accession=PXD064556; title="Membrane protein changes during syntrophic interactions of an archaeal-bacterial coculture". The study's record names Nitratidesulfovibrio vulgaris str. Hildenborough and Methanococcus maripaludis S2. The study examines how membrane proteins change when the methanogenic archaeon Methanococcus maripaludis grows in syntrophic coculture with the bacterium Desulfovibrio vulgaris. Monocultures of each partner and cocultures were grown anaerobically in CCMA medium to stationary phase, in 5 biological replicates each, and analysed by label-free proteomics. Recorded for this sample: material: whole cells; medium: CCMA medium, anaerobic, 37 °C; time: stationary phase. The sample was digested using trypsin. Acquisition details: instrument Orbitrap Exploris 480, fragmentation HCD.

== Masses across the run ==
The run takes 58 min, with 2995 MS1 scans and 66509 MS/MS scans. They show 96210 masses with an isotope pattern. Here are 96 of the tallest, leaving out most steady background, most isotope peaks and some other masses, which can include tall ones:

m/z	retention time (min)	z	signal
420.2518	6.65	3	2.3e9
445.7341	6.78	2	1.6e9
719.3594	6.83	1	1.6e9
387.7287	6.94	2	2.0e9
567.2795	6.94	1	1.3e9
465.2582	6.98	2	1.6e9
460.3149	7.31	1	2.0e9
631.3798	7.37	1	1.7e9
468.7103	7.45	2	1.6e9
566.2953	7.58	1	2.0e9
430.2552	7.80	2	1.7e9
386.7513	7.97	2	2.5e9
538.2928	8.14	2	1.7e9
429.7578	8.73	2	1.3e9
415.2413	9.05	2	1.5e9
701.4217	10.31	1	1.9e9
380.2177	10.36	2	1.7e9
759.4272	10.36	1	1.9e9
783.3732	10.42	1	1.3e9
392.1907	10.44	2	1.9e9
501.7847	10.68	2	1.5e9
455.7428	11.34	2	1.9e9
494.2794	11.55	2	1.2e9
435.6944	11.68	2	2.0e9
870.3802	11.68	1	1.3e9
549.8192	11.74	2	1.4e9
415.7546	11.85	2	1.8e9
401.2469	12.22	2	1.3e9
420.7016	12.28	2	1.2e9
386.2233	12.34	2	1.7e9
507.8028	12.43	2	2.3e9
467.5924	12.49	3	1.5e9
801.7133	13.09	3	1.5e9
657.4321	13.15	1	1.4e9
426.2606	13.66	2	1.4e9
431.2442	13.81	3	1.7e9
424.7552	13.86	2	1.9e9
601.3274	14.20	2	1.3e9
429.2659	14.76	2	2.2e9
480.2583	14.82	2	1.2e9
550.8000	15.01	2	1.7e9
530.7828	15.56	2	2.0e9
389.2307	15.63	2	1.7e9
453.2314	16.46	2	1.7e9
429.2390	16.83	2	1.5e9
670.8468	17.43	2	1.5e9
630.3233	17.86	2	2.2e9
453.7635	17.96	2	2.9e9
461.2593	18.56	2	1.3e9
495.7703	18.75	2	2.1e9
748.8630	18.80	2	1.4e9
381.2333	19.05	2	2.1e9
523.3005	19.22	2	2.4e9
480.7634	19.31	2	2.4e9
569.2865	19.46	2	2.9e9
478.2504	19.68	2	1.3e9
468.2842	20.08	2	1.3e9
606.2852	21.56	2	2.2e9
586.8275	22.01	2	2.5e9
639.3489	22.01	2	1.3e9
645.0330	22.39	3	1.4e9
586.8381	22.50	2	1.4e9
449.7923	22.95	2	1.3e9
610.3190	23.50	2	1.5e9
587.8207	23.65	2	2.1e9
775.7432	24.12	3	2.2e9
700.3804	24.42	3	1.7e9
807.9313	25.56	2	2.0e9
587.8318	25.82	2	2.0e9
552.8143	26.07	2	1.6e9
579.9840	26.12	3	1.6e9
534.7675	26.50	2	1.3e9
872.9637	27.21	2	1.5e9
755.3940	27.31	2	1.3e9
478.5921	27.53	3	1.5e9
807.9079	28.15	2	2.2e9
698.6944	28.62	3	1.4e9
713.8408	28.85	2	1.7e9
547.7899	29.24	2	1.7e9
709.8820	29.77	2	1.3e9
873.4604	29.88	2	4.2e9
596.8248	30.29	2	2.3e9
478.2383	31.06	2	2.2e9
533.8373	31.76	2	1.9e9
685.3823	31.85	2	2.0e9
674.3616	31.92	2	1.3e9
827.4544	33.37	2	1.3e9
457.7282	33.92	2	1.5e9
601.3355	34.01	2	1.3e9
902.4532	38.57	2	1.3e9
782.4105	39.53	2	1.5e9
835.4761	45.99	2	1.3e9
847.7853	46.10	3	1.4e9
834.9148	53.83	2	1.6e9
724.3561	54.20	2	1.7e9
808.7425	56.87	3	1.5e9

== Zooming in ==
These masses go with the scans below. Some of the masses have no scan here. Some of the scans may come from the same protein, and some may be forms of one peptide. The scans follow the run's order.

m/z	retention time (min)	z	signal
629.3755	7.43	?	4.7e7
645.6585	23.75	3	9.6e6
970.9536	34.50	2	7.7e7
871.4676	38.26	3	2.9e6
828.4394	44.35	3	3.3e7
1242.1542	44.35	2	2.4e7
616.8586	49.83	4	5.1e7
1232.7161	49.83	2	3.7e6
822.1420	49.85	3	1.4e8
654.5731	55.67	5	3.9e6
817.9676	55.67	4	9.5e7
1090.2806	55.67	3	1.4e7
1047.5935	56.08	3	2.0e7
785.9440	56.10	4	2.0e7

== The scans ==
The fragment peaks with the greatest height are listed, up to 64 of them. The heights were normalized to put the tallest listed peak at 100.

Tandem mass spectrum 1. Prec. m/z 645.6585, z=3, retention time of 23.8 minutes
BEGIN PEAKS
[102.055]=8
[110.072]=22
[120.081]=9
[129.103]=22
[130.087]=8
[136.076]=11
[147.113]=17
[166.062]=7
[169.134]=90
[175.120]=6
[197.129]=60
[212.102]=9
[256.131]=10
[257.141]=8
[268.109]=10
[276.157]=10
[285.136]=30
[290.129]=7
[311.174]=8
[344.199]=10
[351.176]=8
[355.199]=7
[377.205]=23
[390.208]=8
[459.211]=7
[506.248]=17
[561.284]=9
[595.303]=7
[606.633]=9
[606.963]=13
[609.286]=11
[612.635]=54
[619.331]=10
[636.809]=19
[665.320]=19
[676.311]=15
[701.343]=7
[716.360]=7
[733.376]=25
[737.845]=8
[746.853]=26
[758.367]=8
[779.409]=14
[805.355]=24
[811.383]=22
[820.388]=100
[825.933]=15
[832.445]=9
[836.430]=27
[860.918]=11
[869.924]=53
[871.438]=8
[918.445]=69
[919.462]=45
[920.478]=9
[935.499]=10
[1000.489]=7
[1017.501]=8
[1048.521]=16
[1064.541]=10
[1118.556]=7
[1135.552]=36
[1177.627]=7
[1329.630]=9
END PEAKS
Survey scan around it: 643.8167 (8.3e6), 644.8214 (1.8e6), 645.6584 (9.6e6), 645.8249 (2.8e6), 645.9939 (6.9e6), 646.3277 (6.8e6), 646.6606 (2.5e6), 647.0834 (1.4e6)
Peak labels: 102.055: imm(E); 110.072: imm(H); 120.081: imm(F); 129.103: y1-H2O; 130.087: y1-NH3; 136.076: imm(Y); 147.113: y1; 169.134: a2; 197.129: b2; 276.157: y2; 344.199: internal PVF; 377.205: y3; 506.248: y4; 612.635: y16³⁺; 619.331: y5; 636.809: y11²⁺; 665.320: y12²⁺; 701.343: internal PVFYGH; 733.376: y6; 737.845: y13-H2O²⁺; 746.853: y13²⁺; 811.383: y14-H2O²⁺; 820.388: y14²⁺; 832.445: y7; 860.918: y15-H2O²⁺; 869.924: y15²⁺; 918.445: y16²⁺; 1048.521: y9; 1135.552: y10; 1329.630: y12
Sequences that fit: {"VPVFYGHSESVNIETEK": "99%"}
From: Aspartate-semialdehyde dehydrogenase (asd, Q726Q8, Nitratidesulfovibrio vulgaris)
Looks chimeric with: FHPNVYLEVGPSYKER, charge 3, m/z 645.66; its peaks: 175.120: y1; 285.136: b2; 595.303: b5; 758.367: b6; 779.409: y6; 836.430: y7; 935.499: y8; 1000.489: b8; 1064.541: y9; 1177.627: y10

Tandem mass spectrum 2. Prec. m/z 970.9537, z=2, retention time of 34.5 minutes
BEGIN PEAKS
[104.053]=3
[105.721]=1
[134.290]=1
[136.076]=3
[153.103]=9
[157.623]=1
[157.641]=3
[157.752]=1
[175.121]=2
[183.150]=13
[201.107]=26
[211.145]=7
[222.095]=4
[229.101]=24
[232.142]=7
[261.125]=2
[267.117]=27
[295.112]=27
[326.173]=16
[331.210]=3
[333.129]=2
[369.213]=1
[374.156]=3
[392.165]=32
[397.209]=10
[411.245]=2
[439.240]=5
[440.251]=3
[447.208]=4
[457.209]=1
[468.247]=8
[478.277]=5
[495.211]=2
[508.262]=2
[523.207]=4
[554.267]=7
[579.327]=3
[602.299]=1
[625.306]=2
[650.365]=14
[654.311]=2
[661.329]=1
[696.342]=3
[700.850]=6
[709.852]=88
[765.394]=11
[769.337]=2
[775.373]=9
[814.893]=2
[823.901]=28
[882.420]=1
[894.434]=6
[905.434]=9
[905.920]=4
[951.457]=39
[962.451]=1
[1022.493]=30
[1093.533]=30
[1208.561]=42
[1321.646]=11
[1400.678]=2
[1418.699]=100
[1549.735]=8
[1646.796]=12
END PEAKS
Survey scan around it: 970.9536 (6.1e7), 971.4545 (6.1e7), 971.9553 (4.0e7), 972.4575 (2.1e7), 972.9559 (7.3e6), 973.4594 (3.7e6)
Peak labels: 104.053: imm(M); 136.076: imm(Y); 175.121: y1; 183.150: internal PI-CO; 201.107: internal PM-CO; 211.145: internal PI; 229.101: internal PM; 232.142: y2; 261.125: internal YP; 267.117: a2; 295.112: b2; 326.173: internal PID; 331.210: y3; 374.156: b3-H2O; 392.165: b3; 397.209: internal PIDA; 439.240: internal PMPI; 468.247: internal PIDAA; 478.277: y4; 495.211: a4; 523.207: b4; 554.267: internal PMPID; 579.327: y5; 625.306: internal PMPIDA; 650.365: y6; 661.329: y13²⁺; 700.850: y14-H2O²⁺; 709.852: y14²⁺; 765.394: y7; 775.373: y15²⁺; 814.893: y16-H2O²⁺; 823.901: y16²⁺; 894.434: y8; 905.434: y17²⁺; 951.457: y9; 1022.493: y10; 1093.533: y11; 1208.561: y12; 1321.646: y13; 1400.678: y14-H2O; 1418.699: y14; 1549.735: y15; 1646.796: y16
Sequences that fit: {"MYPMPIDAAGEDATFVGR": "99%"}
From: Aspartate-semialdehyde dehydrogenase (asd, Q726Q8, Nitratidesulfovibrio vulgaris)

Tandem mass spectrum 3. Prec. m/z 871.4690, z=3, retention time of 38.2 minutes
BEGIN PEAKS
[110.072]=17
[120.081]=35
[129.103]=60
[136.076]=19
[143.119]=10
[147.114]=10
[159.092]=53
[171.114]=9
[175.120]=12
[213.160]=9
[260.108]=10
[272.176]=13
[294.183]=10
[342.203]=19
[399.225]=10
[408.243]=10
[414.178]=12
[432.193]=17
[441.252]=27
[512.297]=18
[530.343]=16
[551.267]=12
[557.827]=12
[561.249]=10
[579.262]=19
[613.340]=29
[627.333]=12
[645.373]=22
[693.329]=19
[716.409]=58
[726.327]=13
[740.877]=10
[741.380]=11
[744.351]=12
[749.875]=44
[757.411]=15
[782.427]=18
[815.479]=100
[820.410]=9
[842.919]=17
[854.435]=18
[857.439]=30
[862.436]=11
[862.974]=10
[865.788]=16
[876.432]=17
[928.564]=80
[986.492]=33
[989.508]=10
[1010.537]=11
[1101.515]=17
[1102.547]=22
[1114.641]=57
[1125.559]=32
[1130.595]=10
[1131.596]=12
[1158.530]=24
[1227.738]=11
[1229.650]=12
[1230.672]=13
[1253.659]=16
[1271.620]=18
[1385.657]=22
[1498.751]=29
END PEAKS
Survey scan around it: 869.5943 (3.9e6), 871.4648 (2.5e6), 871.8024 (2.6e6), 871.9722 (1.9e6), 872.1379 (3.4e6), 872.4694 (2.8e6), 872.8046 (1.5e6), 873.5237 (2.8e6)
Peak labels: 129.103: y1-H2O; 143.119: internal GL-CO; 147.114: y1; 159.092: imm(W); 171.114: internal GL; 213.160: internal IV; 399.225: internal IVAD; 408.243: y7²⁺; 530.343: y4; 551.267: b9²⁺; 557.827: y9²⁺; 645.373: y5; 693.329: b12²⁺; 716.409: y6; 740.877: b13-H2O²⁺; 741.380: b13-H2O²⁺ 13C; 744.351: b6; 749.875: b13²⁺; 815.479: y7; 842.919: b14²⁺; 857.439: b7; 865.788: precursor-NH3³⁺; 928.564: y8; 986.492: b8; 1101.515: b9; 1114.641: y9; 1158.530: b10; 1227.738: y10; 1271.620: b11; 1385.657: b12; 1498.751: b13
Sequences that fit: {"IREDETIEN[+0.9840]GLNLWIVADNIRK": "99%"}
From: Aspartate-semialdehyde dehydrogenase (asd, Q726Q8, Nitratidesulfovibrio vulgaris)

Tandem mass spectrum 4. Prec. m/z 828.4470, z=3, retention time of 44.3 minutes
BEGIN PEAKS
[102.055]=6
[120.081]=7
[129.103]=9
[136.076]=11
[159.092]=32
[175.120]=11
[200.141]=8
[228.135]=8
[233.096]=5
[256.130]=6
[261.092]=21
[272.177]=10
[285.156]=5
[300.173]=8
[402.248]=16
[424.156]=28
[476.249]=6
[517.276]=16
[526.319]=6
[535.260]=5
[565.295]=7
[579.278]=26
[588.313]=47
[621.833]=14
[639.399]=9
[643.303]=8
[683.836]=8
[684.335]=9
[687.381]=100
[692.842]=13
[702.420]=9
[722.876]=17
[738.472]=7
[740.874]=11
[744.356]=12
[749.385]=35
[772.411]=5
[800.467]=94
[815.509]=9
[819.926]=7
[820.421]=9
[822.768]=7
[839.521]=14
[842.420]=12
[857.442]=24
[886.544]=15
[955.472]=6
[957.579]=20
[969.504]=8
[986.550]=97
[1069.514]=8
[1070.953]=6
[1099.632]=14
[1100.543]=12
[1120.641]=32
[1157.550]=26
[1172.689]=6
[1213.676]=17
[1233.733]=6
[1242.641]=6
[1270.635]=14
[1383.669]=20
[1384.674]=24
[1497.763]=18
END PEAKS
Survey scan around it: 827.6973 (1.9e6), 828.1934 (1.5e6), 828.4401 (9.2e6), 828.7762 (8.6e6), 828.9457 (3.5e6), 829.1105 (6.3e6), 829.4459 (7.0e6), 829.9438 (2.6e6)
Peak labels: 102.055: imm(E); 159.092: imm(W); 175.120: y1; 200.141: internal LN-CO; 228.135: internal LN; 272.177: internal LW-CO; 285.156: internal NGL; 300.173: internal LW; 402.248: y3; 517.276: y4; 579.278: b10²⁺; 588.313: y5; 643.303: b5; 683.836: b12-H2O²⁺; 684.335: b12-NH3²⁺; 687.381: y6; 692.842: b12²⁺; 740.874: b13-NH3²⁺; 744.356: b6; 749.385: b13²⁺; 800.467: y7; 822.768: precursor-NH3³⁺; 842.420: b14²⁺; 857.442: b7; 986.550: y8; 1099.632: y9; 1157.550: b10; 1213.676: y10; 1242.641: a11; 1270.635: b11; 1384.674: b12; 1497.763: b13
Sequences that fit: {"IREDETIENGLNLWIVADNIR": "90%"}
From: Aspartate-semialdehyde dehydrogenase (asd, Q726Q8, Nitratidesulfovibrio vulgaris)

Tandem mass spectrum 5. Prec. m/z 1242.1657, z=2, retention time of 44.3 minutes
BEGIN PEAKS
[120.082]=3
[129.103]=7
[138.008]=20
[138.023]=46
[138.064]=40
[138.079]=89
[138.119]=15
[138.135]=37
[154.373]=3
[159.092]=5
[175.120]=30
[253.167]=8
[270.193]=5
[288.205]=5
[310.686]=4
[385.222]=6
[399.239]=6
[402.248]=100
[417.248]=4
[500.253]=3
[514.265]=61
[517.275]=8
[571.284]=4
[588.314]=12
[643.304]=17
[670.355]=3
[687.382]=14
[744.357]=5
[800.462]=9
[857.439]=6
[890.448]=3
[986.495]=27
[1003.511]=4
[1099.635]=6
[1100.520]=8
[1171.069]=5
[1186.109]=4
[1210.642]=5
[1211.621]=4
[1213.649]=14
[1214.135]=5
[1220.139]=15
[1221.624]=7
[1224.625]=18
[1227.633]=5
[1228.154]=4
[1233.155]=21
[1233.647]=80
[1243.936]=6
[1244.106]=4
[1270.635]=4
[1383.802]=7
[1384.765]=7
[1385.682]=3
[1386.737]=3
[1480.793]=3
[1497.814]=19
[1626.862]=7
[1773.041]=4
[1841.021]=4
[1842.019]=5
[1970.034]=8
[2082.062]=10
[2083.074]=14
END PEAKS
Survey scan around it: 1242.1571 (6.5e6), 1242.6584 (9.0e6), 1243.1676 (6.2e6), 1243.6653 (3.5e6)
Same neutral mass as scan 4, in a different charge state and at about the same time. Shared peaks include that scan's b11, y1, y3, y4, y5, y6, y7 and y9.
Peak labels: 159.092: imm(W); 175.120: y1; 253.167: b2-NH3; 270.193: b2; 288.205: y2; 385.222: y3-NH3; 399.239: b3; 402.248: y3; 500.253: y4-NH3; 514.265: b4; 517.275: y4; 571.284: y5-NH3; 588.314: y5; 643.304: b5; 670.355: y6-NH3; 687.382: y6; 744.357: b6; 800.462: y7; 857.439: b7; 890.448: b15-NH3²⁺; 986.495: b8; 1099.635: y9; 1100.520: b9; 1233.155: precursor-H2O²⁺; 1233.647: precursor-NH3²⁺; 1270.635: b11; 1480.793: y13-NH3; 1497.814: y13; 1626.862: y14; 1841.021: y16; 1842.019: y16 13C; 1970.034: y17; 2082.062: b18; 2083.074: b18 13C
Sequences that fit: {"IREDETIENGLNLWIVADNIR": "90%"}
From: Aspartate-semialdehyde dehydrogenase (asd, Q726Q8, Nitratidesulfovibrio vulgaris)

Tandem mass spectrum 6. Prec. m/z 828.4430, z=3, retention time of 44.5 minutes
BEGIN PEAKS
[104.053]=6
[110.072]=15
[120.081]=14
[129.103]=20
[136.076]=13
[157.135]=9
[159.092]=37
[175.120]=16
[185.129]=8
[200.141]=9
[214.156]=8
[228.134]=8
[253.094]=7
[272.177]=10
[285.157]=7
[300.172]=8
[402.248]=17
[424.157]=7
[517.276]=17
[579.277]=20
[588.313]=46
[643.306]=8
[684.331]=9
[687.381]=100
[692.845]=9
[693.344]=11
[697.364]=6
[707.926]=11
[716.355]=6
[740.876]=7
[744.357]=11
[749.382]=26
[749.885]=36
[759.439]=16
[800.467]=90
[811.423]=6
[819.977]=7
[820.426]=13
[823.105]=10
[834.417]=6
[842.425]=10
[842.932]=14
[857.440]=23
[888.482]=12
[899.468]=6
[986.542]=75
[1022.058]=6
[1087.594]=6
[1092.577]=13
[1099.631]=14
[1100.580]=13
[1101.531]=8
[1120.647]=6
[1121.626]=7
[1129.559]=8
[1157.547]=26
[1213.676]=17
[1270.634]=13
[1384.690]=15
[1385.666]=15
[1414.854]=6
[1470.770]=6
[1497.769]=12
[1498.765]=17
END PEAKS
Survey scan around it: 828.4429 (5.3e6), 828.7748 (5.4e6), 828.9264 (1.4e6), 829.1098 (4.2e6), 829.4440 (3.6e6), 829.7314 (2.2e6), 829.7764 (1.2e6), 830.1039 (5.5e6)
Same neutral mass as scan 5, in a different charge state and at about the same time. The peaks in common include that scan's b11, y1, y3, y4, y5, y6, y7 and y9.
Peak labels: 159.092: imm(W); 175.120: y1; 200.141: internal LN-CO; 228.134: internal LN; 272.177: internal LW-CO; 285.157: internal NGL; 300.172: internal LW; 402.248: y3; 517.276: y4; 579.277: b10²⁺; 588.313: y5; 643.306: b5; 684.331: b12-NH3²⁺; 687.381: y6; 692.845: b12²⁺; 693.344: b12²⁺ 13C; 740.876: b13-NH3²⁺; 744.357: b6; 749.382: b13²⁺; 749.885: b13²⁺ 13C; 800.467: y7; 842.425: b14²⁺; 842.932: b14²⁺ 13C; 857.440: b7; 986.542: y8; 1099.631: y9; 1129.559: a10; 1157.547: b10; 1213.676: y10; 1270.634: b11; 1497.769: b13; 1498.765: b13 13C
Sequences that fit: {"IREDETIENGLNLWIVADNIR": "99%"}
From: Aspartate-semialdehyde dehydrogenase (asd, Q726Q8, Nitratidesulfovibrio vulgaris)

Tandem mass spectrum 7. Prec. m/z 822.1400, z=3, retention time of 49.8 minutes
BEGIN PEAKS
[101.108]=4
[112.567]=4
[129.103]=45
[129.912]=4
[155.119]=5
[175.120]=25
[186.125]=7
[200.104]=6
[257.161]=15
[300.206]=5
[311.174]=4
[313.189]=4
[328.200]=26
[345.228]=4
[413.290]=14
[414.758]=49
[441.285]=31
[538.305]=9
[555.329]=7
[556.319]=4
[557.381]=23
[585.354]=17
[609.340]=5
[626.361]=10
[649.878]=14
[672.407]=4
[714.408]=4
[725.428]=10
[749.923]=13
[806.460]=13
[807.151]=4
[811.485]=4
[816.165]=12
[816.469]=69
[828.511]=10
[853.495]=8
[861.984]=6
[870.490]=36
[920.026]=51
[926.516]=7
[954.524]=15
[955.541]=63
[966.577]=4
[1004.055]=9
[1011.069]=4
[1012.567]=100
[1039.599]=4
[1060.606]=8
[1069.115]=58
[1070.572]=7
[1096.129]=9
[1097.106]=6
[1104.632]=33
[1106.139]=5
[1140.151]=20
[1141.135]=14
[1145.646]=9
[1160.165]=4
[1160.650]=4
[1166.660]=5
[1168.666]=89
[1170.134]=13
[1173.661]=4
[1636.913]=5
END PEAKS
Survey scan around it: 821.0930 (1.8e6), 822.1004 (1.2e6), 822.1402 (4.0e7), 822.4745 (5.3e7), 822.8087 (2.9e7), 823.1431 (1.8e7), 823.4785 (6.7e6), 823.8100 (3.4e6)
Peak labels: 101.108: a1; 175.120: y1; 186.125: b2; 200.104: internal GAA; 257.161: b3; 300.206: a4; 311.174: b4-NH3; 313.189: internal QIA; 328.200: b4; 345.228: y3; 413.290: a5; 414.758: y7²⁺; 441.285: b5; 538.305: b6-NH3; 555.329: b6; 557.381: y5; 585.354: y10²⁺; 609.340: b7-NH3; 626.361: b7; 649.878: y11²⁺; 672.407: y6; 714.408: y12²⁺; 725.428: b8; 749.923: y13²⁺; 806.460: y14²⁺; 811.485: y7-NH3; 816.469: precursor-NH3³⁺; 828.511: y7; 853.495: b9; 861.984: y15-NH3²⁺; 870.490: y15²⁺; 920.026: y16²⁺; 926.516: y8-NH3; 954.524: b18²⁺; 955.541: y17²⁺; 966.577: b10; 1004.055: y18-NH3²⁺; 1011.069: b19²⁺; 1012.567: y18²⁺; 1039.599: y9-NH3; 1060.606: b20²⁺; 1069.115: y19²⁺; 1096.129: b21²⁺; 1104.632: y20²⁺; 1140.151: y21²⁺; 1145.646: b22²⁺; 1160.165: y22-NH3²⁺; 1166.660: b12; 1168.666: y22²⁺; 1636.913: b16
Sequences that fit: {"KGAALNAVQIAEELIDRDLVAVR": "99%"}
From: Aspartate-semialdehyde dehydrogenase (asd, Q726Q8, Nitratidesulfovibrio vulgaris)

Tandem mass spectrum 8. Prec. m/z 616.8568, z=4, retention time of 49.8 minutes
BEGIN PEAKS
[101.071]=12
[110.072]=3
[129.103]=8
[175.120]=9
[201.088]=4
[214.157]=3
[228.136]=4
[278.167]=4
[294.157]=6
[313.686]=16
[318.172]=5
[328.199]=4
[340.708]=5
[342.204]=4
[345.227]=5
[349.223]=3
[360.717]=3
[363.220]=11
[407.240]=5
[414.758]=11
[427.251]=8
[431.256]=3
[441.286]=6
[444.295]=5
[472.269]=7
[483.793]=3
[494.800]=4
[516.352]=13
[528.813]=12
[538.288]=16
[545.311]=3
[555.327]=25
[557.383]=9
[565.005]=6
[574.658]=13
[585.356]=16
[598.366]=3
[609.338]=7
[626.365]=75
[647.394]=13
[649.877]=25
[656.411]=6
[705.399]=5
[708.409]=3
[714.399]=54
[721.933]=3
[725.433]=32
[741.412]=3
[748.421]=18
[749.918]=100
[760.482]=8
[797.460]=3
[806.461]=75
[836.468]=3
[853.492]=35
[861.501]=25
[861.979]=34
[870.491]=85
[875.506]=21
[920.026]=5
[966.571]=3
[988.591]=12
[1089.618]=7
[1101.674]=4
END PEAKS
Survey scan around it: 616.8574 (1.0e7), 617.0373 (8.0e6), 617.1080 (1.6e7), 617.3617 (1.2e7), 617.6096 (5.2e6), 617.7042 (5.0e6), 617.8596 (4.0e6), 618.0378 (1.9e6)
Same neutral mass as scan 7, in a different charge state and at about the same time. Recurring here: scan 7's y7²⁺, y10²⁺, y11²⁺, y12²⁺, y13²⁺, y14²⁺, y15²⁺ and y16²⁺.
Peak labels: 101.071: imm(Q); 175.120: y1; 201.088: internal AE; 228.136: internal LN; 278.167: b6²⁺; 313.686: b7²⁺; 328.199: b4; 342.204: internal LID; 345.227: y3; 363.220: b8²⁺; 414.758: y7²⁺; 427.251: b9²⁺; 441.286: b5; 444.295: y4; 472.269: y8²⁺; 483.793: b10²⁺; 528.813: y9²⁺; 555.327: b6; 557.383: y5; 585.356: y10²⁺; 598.366: a7; 609.338: b7-NH3; 626.365: b7; 649.877: y11²⁺; 705.399: y12-H2O²⁺; 708.409: b8-NH3; 714.399: y12²⁺; 725.433: b8; 749.918: y13²⁺; 797.460: y14-H2O²⁺; 806.461: y14²⁺; 836.468: b9-NH3; 853.492: b9; 861.979: y15-NH3²⁺; 870.491: y15²⁺; 920.026: y16²⁺; 966.571: b10
Sequences that fit: {"KGAALNAVQIAEELIDRDLVAVR": "99%"}
From: Aspartate-semialdehyde dehydrogenase (asd, Q726Q8, Nitratidesulfovibrio vulgaris)
Looks chimeric with: GVHIMPILLDLMGLAKK, charge 3, m/z 617.04; its peaks: 294.157: b3; 407.240: b4; 516.352: y5; 647.394: y6; 748.421: b7; 760.482: y7; 861.501: b8; 875.506: y8; 988.591: y9; 1089.618: b10; 1101.674: y10

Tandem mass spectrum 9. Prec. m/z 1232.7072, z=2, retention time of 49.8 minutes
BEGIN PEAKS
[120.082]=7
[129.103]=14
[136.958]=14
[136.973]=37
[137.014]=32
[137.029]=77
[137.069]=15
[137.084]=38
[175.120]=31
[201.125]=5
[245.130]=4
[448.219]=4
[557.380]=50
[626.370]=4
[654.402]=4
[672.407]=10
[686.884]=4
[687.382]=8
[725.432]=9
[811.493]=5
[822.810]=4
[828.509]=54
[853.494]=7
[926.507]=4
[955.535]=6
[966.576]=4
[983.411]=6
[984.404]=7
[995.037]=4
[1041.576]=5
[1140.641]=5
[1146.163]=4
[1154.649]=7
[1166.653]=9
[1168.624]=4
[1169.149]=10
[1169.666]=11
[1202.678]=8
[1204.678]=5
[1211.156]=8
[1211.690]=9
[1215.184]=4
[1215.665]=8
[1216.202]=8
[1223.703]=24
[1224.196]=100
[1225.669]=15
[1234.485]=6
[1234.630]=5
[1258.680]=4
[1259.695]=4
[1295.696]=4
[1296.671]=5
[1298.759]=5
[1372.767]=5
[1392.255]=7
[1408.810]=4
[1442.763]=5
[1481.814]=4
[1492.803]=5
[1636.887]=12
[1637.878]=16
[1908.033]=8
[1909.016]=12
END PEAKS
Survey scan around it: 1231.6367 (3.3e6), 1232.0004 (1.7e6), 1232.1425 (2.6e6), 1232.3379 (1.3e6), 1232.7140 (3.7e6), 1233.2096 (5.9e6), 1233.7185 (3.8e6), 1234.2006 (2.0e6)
Same neutral mass as scan 7, at another charge and at about the same time. Shared peaks include that scan's b10, b12, b16, y1, y5, y6, y7 and y17²⁺.
Peak labels: 175.120: y1; 557.380: y5; 626.370: b7; 654.402: y6-H2O; 672.407: y6; 725.432: b8; 811.493: y7-NH3; 828.509: y7; 853.494: b9; 926.507: y8-NH3; 955.535: y17²⁺; 966.576: b10; 1166.653: b12; 1223.703: precursor-H2O²⁺; 1224.196: precursor-NH3²⁺; 1295.696: b13; 1298.759: y11; 1481.814: y13-NH3; 1636.887: b16; 1637.878: b16 13C; 1908.033: b18
Sequences that fit: {"KGAALNAVQIAEELIDRDLVAVR": "99%"}
From: Aspartate-semialdehyde dehydrogenase (asd, Q726Q8, Nitratidesulfovibrio vulgaris)

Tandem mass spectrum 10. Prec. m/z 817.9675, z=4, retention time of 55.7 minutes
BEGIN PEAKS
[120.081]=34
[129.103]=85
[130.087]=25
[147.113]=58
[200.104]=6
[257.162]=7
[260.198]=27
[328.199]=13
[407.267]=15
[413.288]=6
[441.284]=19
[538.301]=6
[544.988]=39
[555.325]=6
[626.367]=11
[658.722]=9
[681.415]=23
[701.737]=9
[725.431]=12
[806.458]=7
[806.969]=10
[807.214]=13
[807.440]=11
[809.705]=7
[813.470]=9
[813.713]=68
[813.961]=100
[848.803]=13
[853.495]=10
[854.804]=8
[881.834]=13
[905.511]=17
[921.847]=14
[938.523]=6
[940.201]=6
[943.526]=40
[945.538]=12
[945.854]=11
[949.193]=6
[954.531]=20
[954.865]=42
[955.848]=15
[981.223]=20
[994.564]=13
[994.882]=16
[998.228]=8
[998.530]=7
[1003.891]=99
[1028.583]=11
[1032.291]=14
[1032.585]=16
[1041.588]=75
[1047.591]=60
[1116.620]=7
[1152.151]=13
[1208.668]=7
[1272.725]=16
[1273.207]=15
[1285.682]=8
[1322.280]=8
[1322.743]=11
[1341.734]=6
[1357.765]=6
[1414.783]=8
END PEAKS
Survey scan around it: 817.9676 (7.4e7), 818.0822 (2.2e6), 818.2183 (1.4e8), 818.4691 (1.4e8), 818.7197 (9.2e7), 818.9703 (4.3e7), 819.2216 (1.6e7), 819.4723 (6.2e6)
Against scan 9, this peptide measures about 804.44 Da heavier. Recurring here: scan 9's b7, b8 and b9. Moved by the same mass, divided by the ion's charge: that scan's y17²⁺ to 1357.765 (y24²⁺ here).
Peak labels: 120.081: imm(F); 129.103: y1-H2O; 130.087: y1-NH3; 147.113: y1; 200.104: internal GAA; 257.162: b3; 260.198: y2; 328.199: b4; 407.267: y3; 413.288: a5; 441.284: b5; 538.301: b6-NH3; 544.988: y14³⁺; 555.325: b6; 626.367: b7; 658.722: y17³⁺; 681.415: y12²⁺; 701.737: y18³⁺; 725.431: b8; 813.470: precursor-H2O⁴⁺; 813.713: precursor-NH3⁴⁺; 813.961: precursor-NH3⁴⁺ 13C; 848.803: y22³⁺; 853.495: b9; 881.834: y23³⁺; 905.511: y24³⁺; 921.847: b26³⁺; 943.526: y25³⁺; 954.531: b18²⁺; 954.865: b27³⁺; 981.223: y26³⁺; 1003.891: b28³⁺; 1028.583: y28³⁺; 1041.588: b29³⁺; 1047.591: y29³⁺; 1116.620: y19²⁺; 1152.151: y20²⁺; 1208.668: y21²⁺; 1272.725: y22²⁺; 1322.743: b25-H2O²⁺; 1357.765: y24²⁺; 1414.783: y25²⁺
Sequences that fit: {"KGAALNAVQIAEELIDRDLVAVRDTTVFLK": "99%"}
From: Aspartate-semialdehyde dehydrogenase (asd, Q726Q8, Nitratidesulfovibrio vulgaris)

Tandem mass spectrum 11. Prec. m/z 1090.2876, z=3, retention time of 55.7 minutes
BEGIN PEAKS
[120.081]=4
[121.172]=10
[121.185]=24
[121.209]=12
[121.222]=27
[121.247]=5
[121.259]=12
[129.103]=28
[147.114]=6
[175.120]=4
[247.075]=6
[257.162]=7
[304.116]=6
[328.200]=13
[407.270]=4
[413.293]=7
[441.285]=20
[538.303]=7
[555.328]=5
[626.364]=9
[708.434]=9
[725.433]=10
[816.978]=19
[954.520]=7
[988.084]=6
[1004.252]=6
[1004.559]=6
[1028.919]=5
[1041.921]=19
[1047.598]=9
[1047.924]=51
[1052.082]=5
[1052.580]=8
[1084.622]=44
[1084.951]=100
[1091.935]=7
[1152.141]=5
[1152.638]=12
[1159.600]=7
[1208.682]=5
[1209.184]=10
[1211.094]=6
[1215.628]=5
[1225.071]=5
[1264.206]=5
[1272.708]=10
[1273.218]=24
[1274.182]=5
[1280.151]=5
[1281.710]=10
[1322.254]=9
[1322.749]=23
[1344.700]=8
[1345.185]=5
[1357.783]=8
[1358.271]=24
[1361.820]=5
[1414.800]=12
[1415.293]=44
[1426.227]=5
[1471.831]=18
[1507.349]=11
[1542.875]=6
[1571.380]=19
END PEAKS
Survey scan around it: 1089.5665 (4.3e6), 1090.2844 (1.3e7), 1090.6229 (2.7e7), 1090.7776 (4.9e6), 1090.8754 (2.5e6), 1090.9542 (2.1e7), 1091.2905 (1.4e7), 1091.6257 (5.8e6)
Same neutral mass as scan 10, at another charge and at about the same time. Recurring here: scan 10's b18²⁺, y1, y3, y20²⁺, y21²⁺, y22²⁺, y24²⁺ and y25²⁺.
Peak labels: 120.081: b3-H2O²⁺; 129.103: y1-H2O; 147.114: y1; 257.162: b3; 328.200: b4; 407.270: y3; 441.285: b5; 538.303: b6-NH3; 555.328: b6; 626.364: b7; 708.434: y6; 725.433: b8; 816.978: y14²⁺; 954.520: b18²⁺; 1084.622: precursor-NH3³⁺; 1084.951: precursor-NH3³⁺ 13C; 1152.141: y20²⁺; 1152.638: y20²⁺ 13C; 1208.682: y21²⁺; 1209.184: y21²⁺ 13C; 1264.206: y22-NH3²⁺; 1272.708: y22²⁺; 1273.218: y22²⁺ 13C; 1322.254: y23²⁺; 1322.749: b25-H2O²⁺; 1357.783: y24²⁺; 1361.820: y12; 1414.800: y25²⁺
Sequences that fit: {"KGAALNAVQIAEELIDRDLVAVRDTTVFLK": "90%"}
From: Aspartate-semialdehyde dehydrogenase (asd, Q726Q8, Nitratidesulfovibrio vulgaris)

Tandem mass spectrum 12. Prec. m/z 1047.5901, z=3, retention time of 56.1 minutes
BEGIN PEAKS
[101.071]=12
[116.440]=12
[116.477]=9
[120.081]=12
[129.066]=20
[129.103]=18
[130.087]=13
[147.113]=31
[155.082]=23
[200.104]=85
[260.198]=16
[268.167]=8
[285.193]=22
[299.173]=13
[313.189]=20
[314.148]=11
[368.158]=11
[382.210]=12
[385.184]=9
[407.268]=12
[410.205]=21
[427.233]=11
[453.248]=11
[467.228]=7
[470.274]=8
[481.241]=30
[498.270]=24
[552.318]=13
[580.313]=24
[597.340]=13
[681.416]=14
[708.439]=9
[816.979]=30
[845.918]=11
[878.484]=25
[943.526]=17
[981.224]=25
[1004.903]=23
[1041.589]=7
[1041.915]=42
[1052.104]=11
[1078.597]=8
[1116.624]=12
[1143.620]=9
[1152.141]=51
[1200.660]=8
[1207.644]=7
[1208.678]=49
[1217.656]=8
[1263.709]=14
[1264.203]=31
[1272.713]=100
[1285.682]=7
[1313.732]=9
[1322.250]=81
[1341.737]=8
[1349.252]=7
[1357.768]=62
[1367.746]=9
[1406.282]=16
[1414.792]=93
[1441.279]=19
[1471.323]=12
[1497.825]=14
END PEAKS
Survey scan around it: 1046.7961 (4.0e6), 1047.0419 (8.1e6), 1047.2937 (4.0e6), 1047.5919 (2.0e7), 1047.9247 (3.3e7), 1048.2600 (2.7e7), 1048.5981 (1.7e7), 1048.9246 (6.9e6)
Relative to scan 10, this peptide measures about 128.09 Da lighter. Recurring here: scan 10's y12²⁺, y19²⁺, y20²⁺, y21²⁺, y22²⁺, y24²⁺, y25²⁺ and y26³⁺. Moved by the same mass: scan 10's b3 to 129.066 (b2 here), b4 to 200.104 (b3 here), b5 to 313.189 (b4 here), b6 to 427.233 (b5 here), b7 to 498.270 (b6 here).
Peak labels: 101.071: a2; 120.081: imm(F); 129.066: b2; 129.103: y1-H2O; 130.087: y1-NH3; 147.113: y1; 200.104: b3; 260.198: y2; 285.193: a4; 299.173: internal ALN; 313.189: b4; 407.268: y3; 410.205: b5-NH3; 427.233: b5; 470.274: a6; 481.241: b6-NH3; 498.270: b6; 580.313: b7-NH3; 597.340: b7; 681.416: y12²⁺; 708.439: y6; 816.979: y14²⁺; 981.224: y26³⁺; 1004.903: y27³⁺; 1041.589: precursor-H2O³⁺; 1041.915: precursor-NH3³⁺; 1052.104: y18²⁺; 1116.624: y19²⁺; 1143.620: y20-NH3²⁺; 1152.141: y20²⁺; 1208.678: y21²⁺; 1263.709: y22-H2O²⁺; 1264.203: y22-NH3²⁺; 1272.713: y22²⁺; 1313.732: y23-NH3²⁺; 1322.250: y23²⁺; 1349.252: y24-NH3²⁺; 1357.768: y24²⁺; 1367.746: b26²⁺; 1406.282: y25-NH3²⁺; 1414.792: y25²⁺; 1441.279: b27²⁺; 1471.323: y26²⁺; 1497.825: b28²⁺
Sequences that fit: {"GAALNAVQIAEELIDRDLVAVRDTTVFLK": "99%"}
From: Aspartate-semialdehyde dehydrogenase (asd, Q726Q8, Nitratidesulfovibrio vulgaris)

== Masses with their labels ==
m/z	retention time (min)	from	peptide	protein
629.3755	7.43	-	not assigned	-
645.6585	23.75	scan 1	VPVFYGHSESVNIETEK	asd
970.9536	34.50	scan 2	MYPMPIDAAGEDATFVGR	asd
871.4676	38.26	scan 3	IREDETIEN[+0.9840]GLNLWIVADNIRK	asd
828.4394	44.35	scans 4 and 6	IREDETIENGLNLWIVADNIR	asd
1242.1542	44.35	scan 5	IREDETIENGLNLWIVADNIR	asd
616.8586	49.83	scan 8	KGAALNAVQIAEELIDRDLVAVR	asd
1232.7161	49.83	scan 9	KGAALNAVQIAEELIDRDLVAVR	asd
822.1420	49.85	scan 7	KGAALNAVQIAEELIDRDLVAVR	asd
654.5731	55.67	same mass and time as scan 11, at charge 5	KGAALNAVQIAEELIDRDLVAVRDTTVFLK	asd
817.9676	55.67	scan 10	KGAALNAVQIAEELIDRDLVAVRDTTVFLK	asd
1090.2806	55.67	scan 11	KGAALNAVQIAEELIDRDLVAVRDTTVFLK	asd
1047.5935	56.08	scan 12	GAALNAVQIAEELIDRDLVAVRDTTVFLK	asd
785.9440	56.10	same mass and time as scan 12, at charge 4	GAALNAVQIAEELIDRDLVAVRDTTVFLK	asd

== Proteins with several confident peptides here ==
- Scans 1, 2, 3, 4, 5, 6, 7, 8, 9, 10, 11 and 12: 7 peptides of Aspartate-semialdehyde dehydrogenase (asd, Q726Q8, Nitratidesulfovibrio vulgaris). These scans cover residues 238-254 and 281-349 of its 349 residues.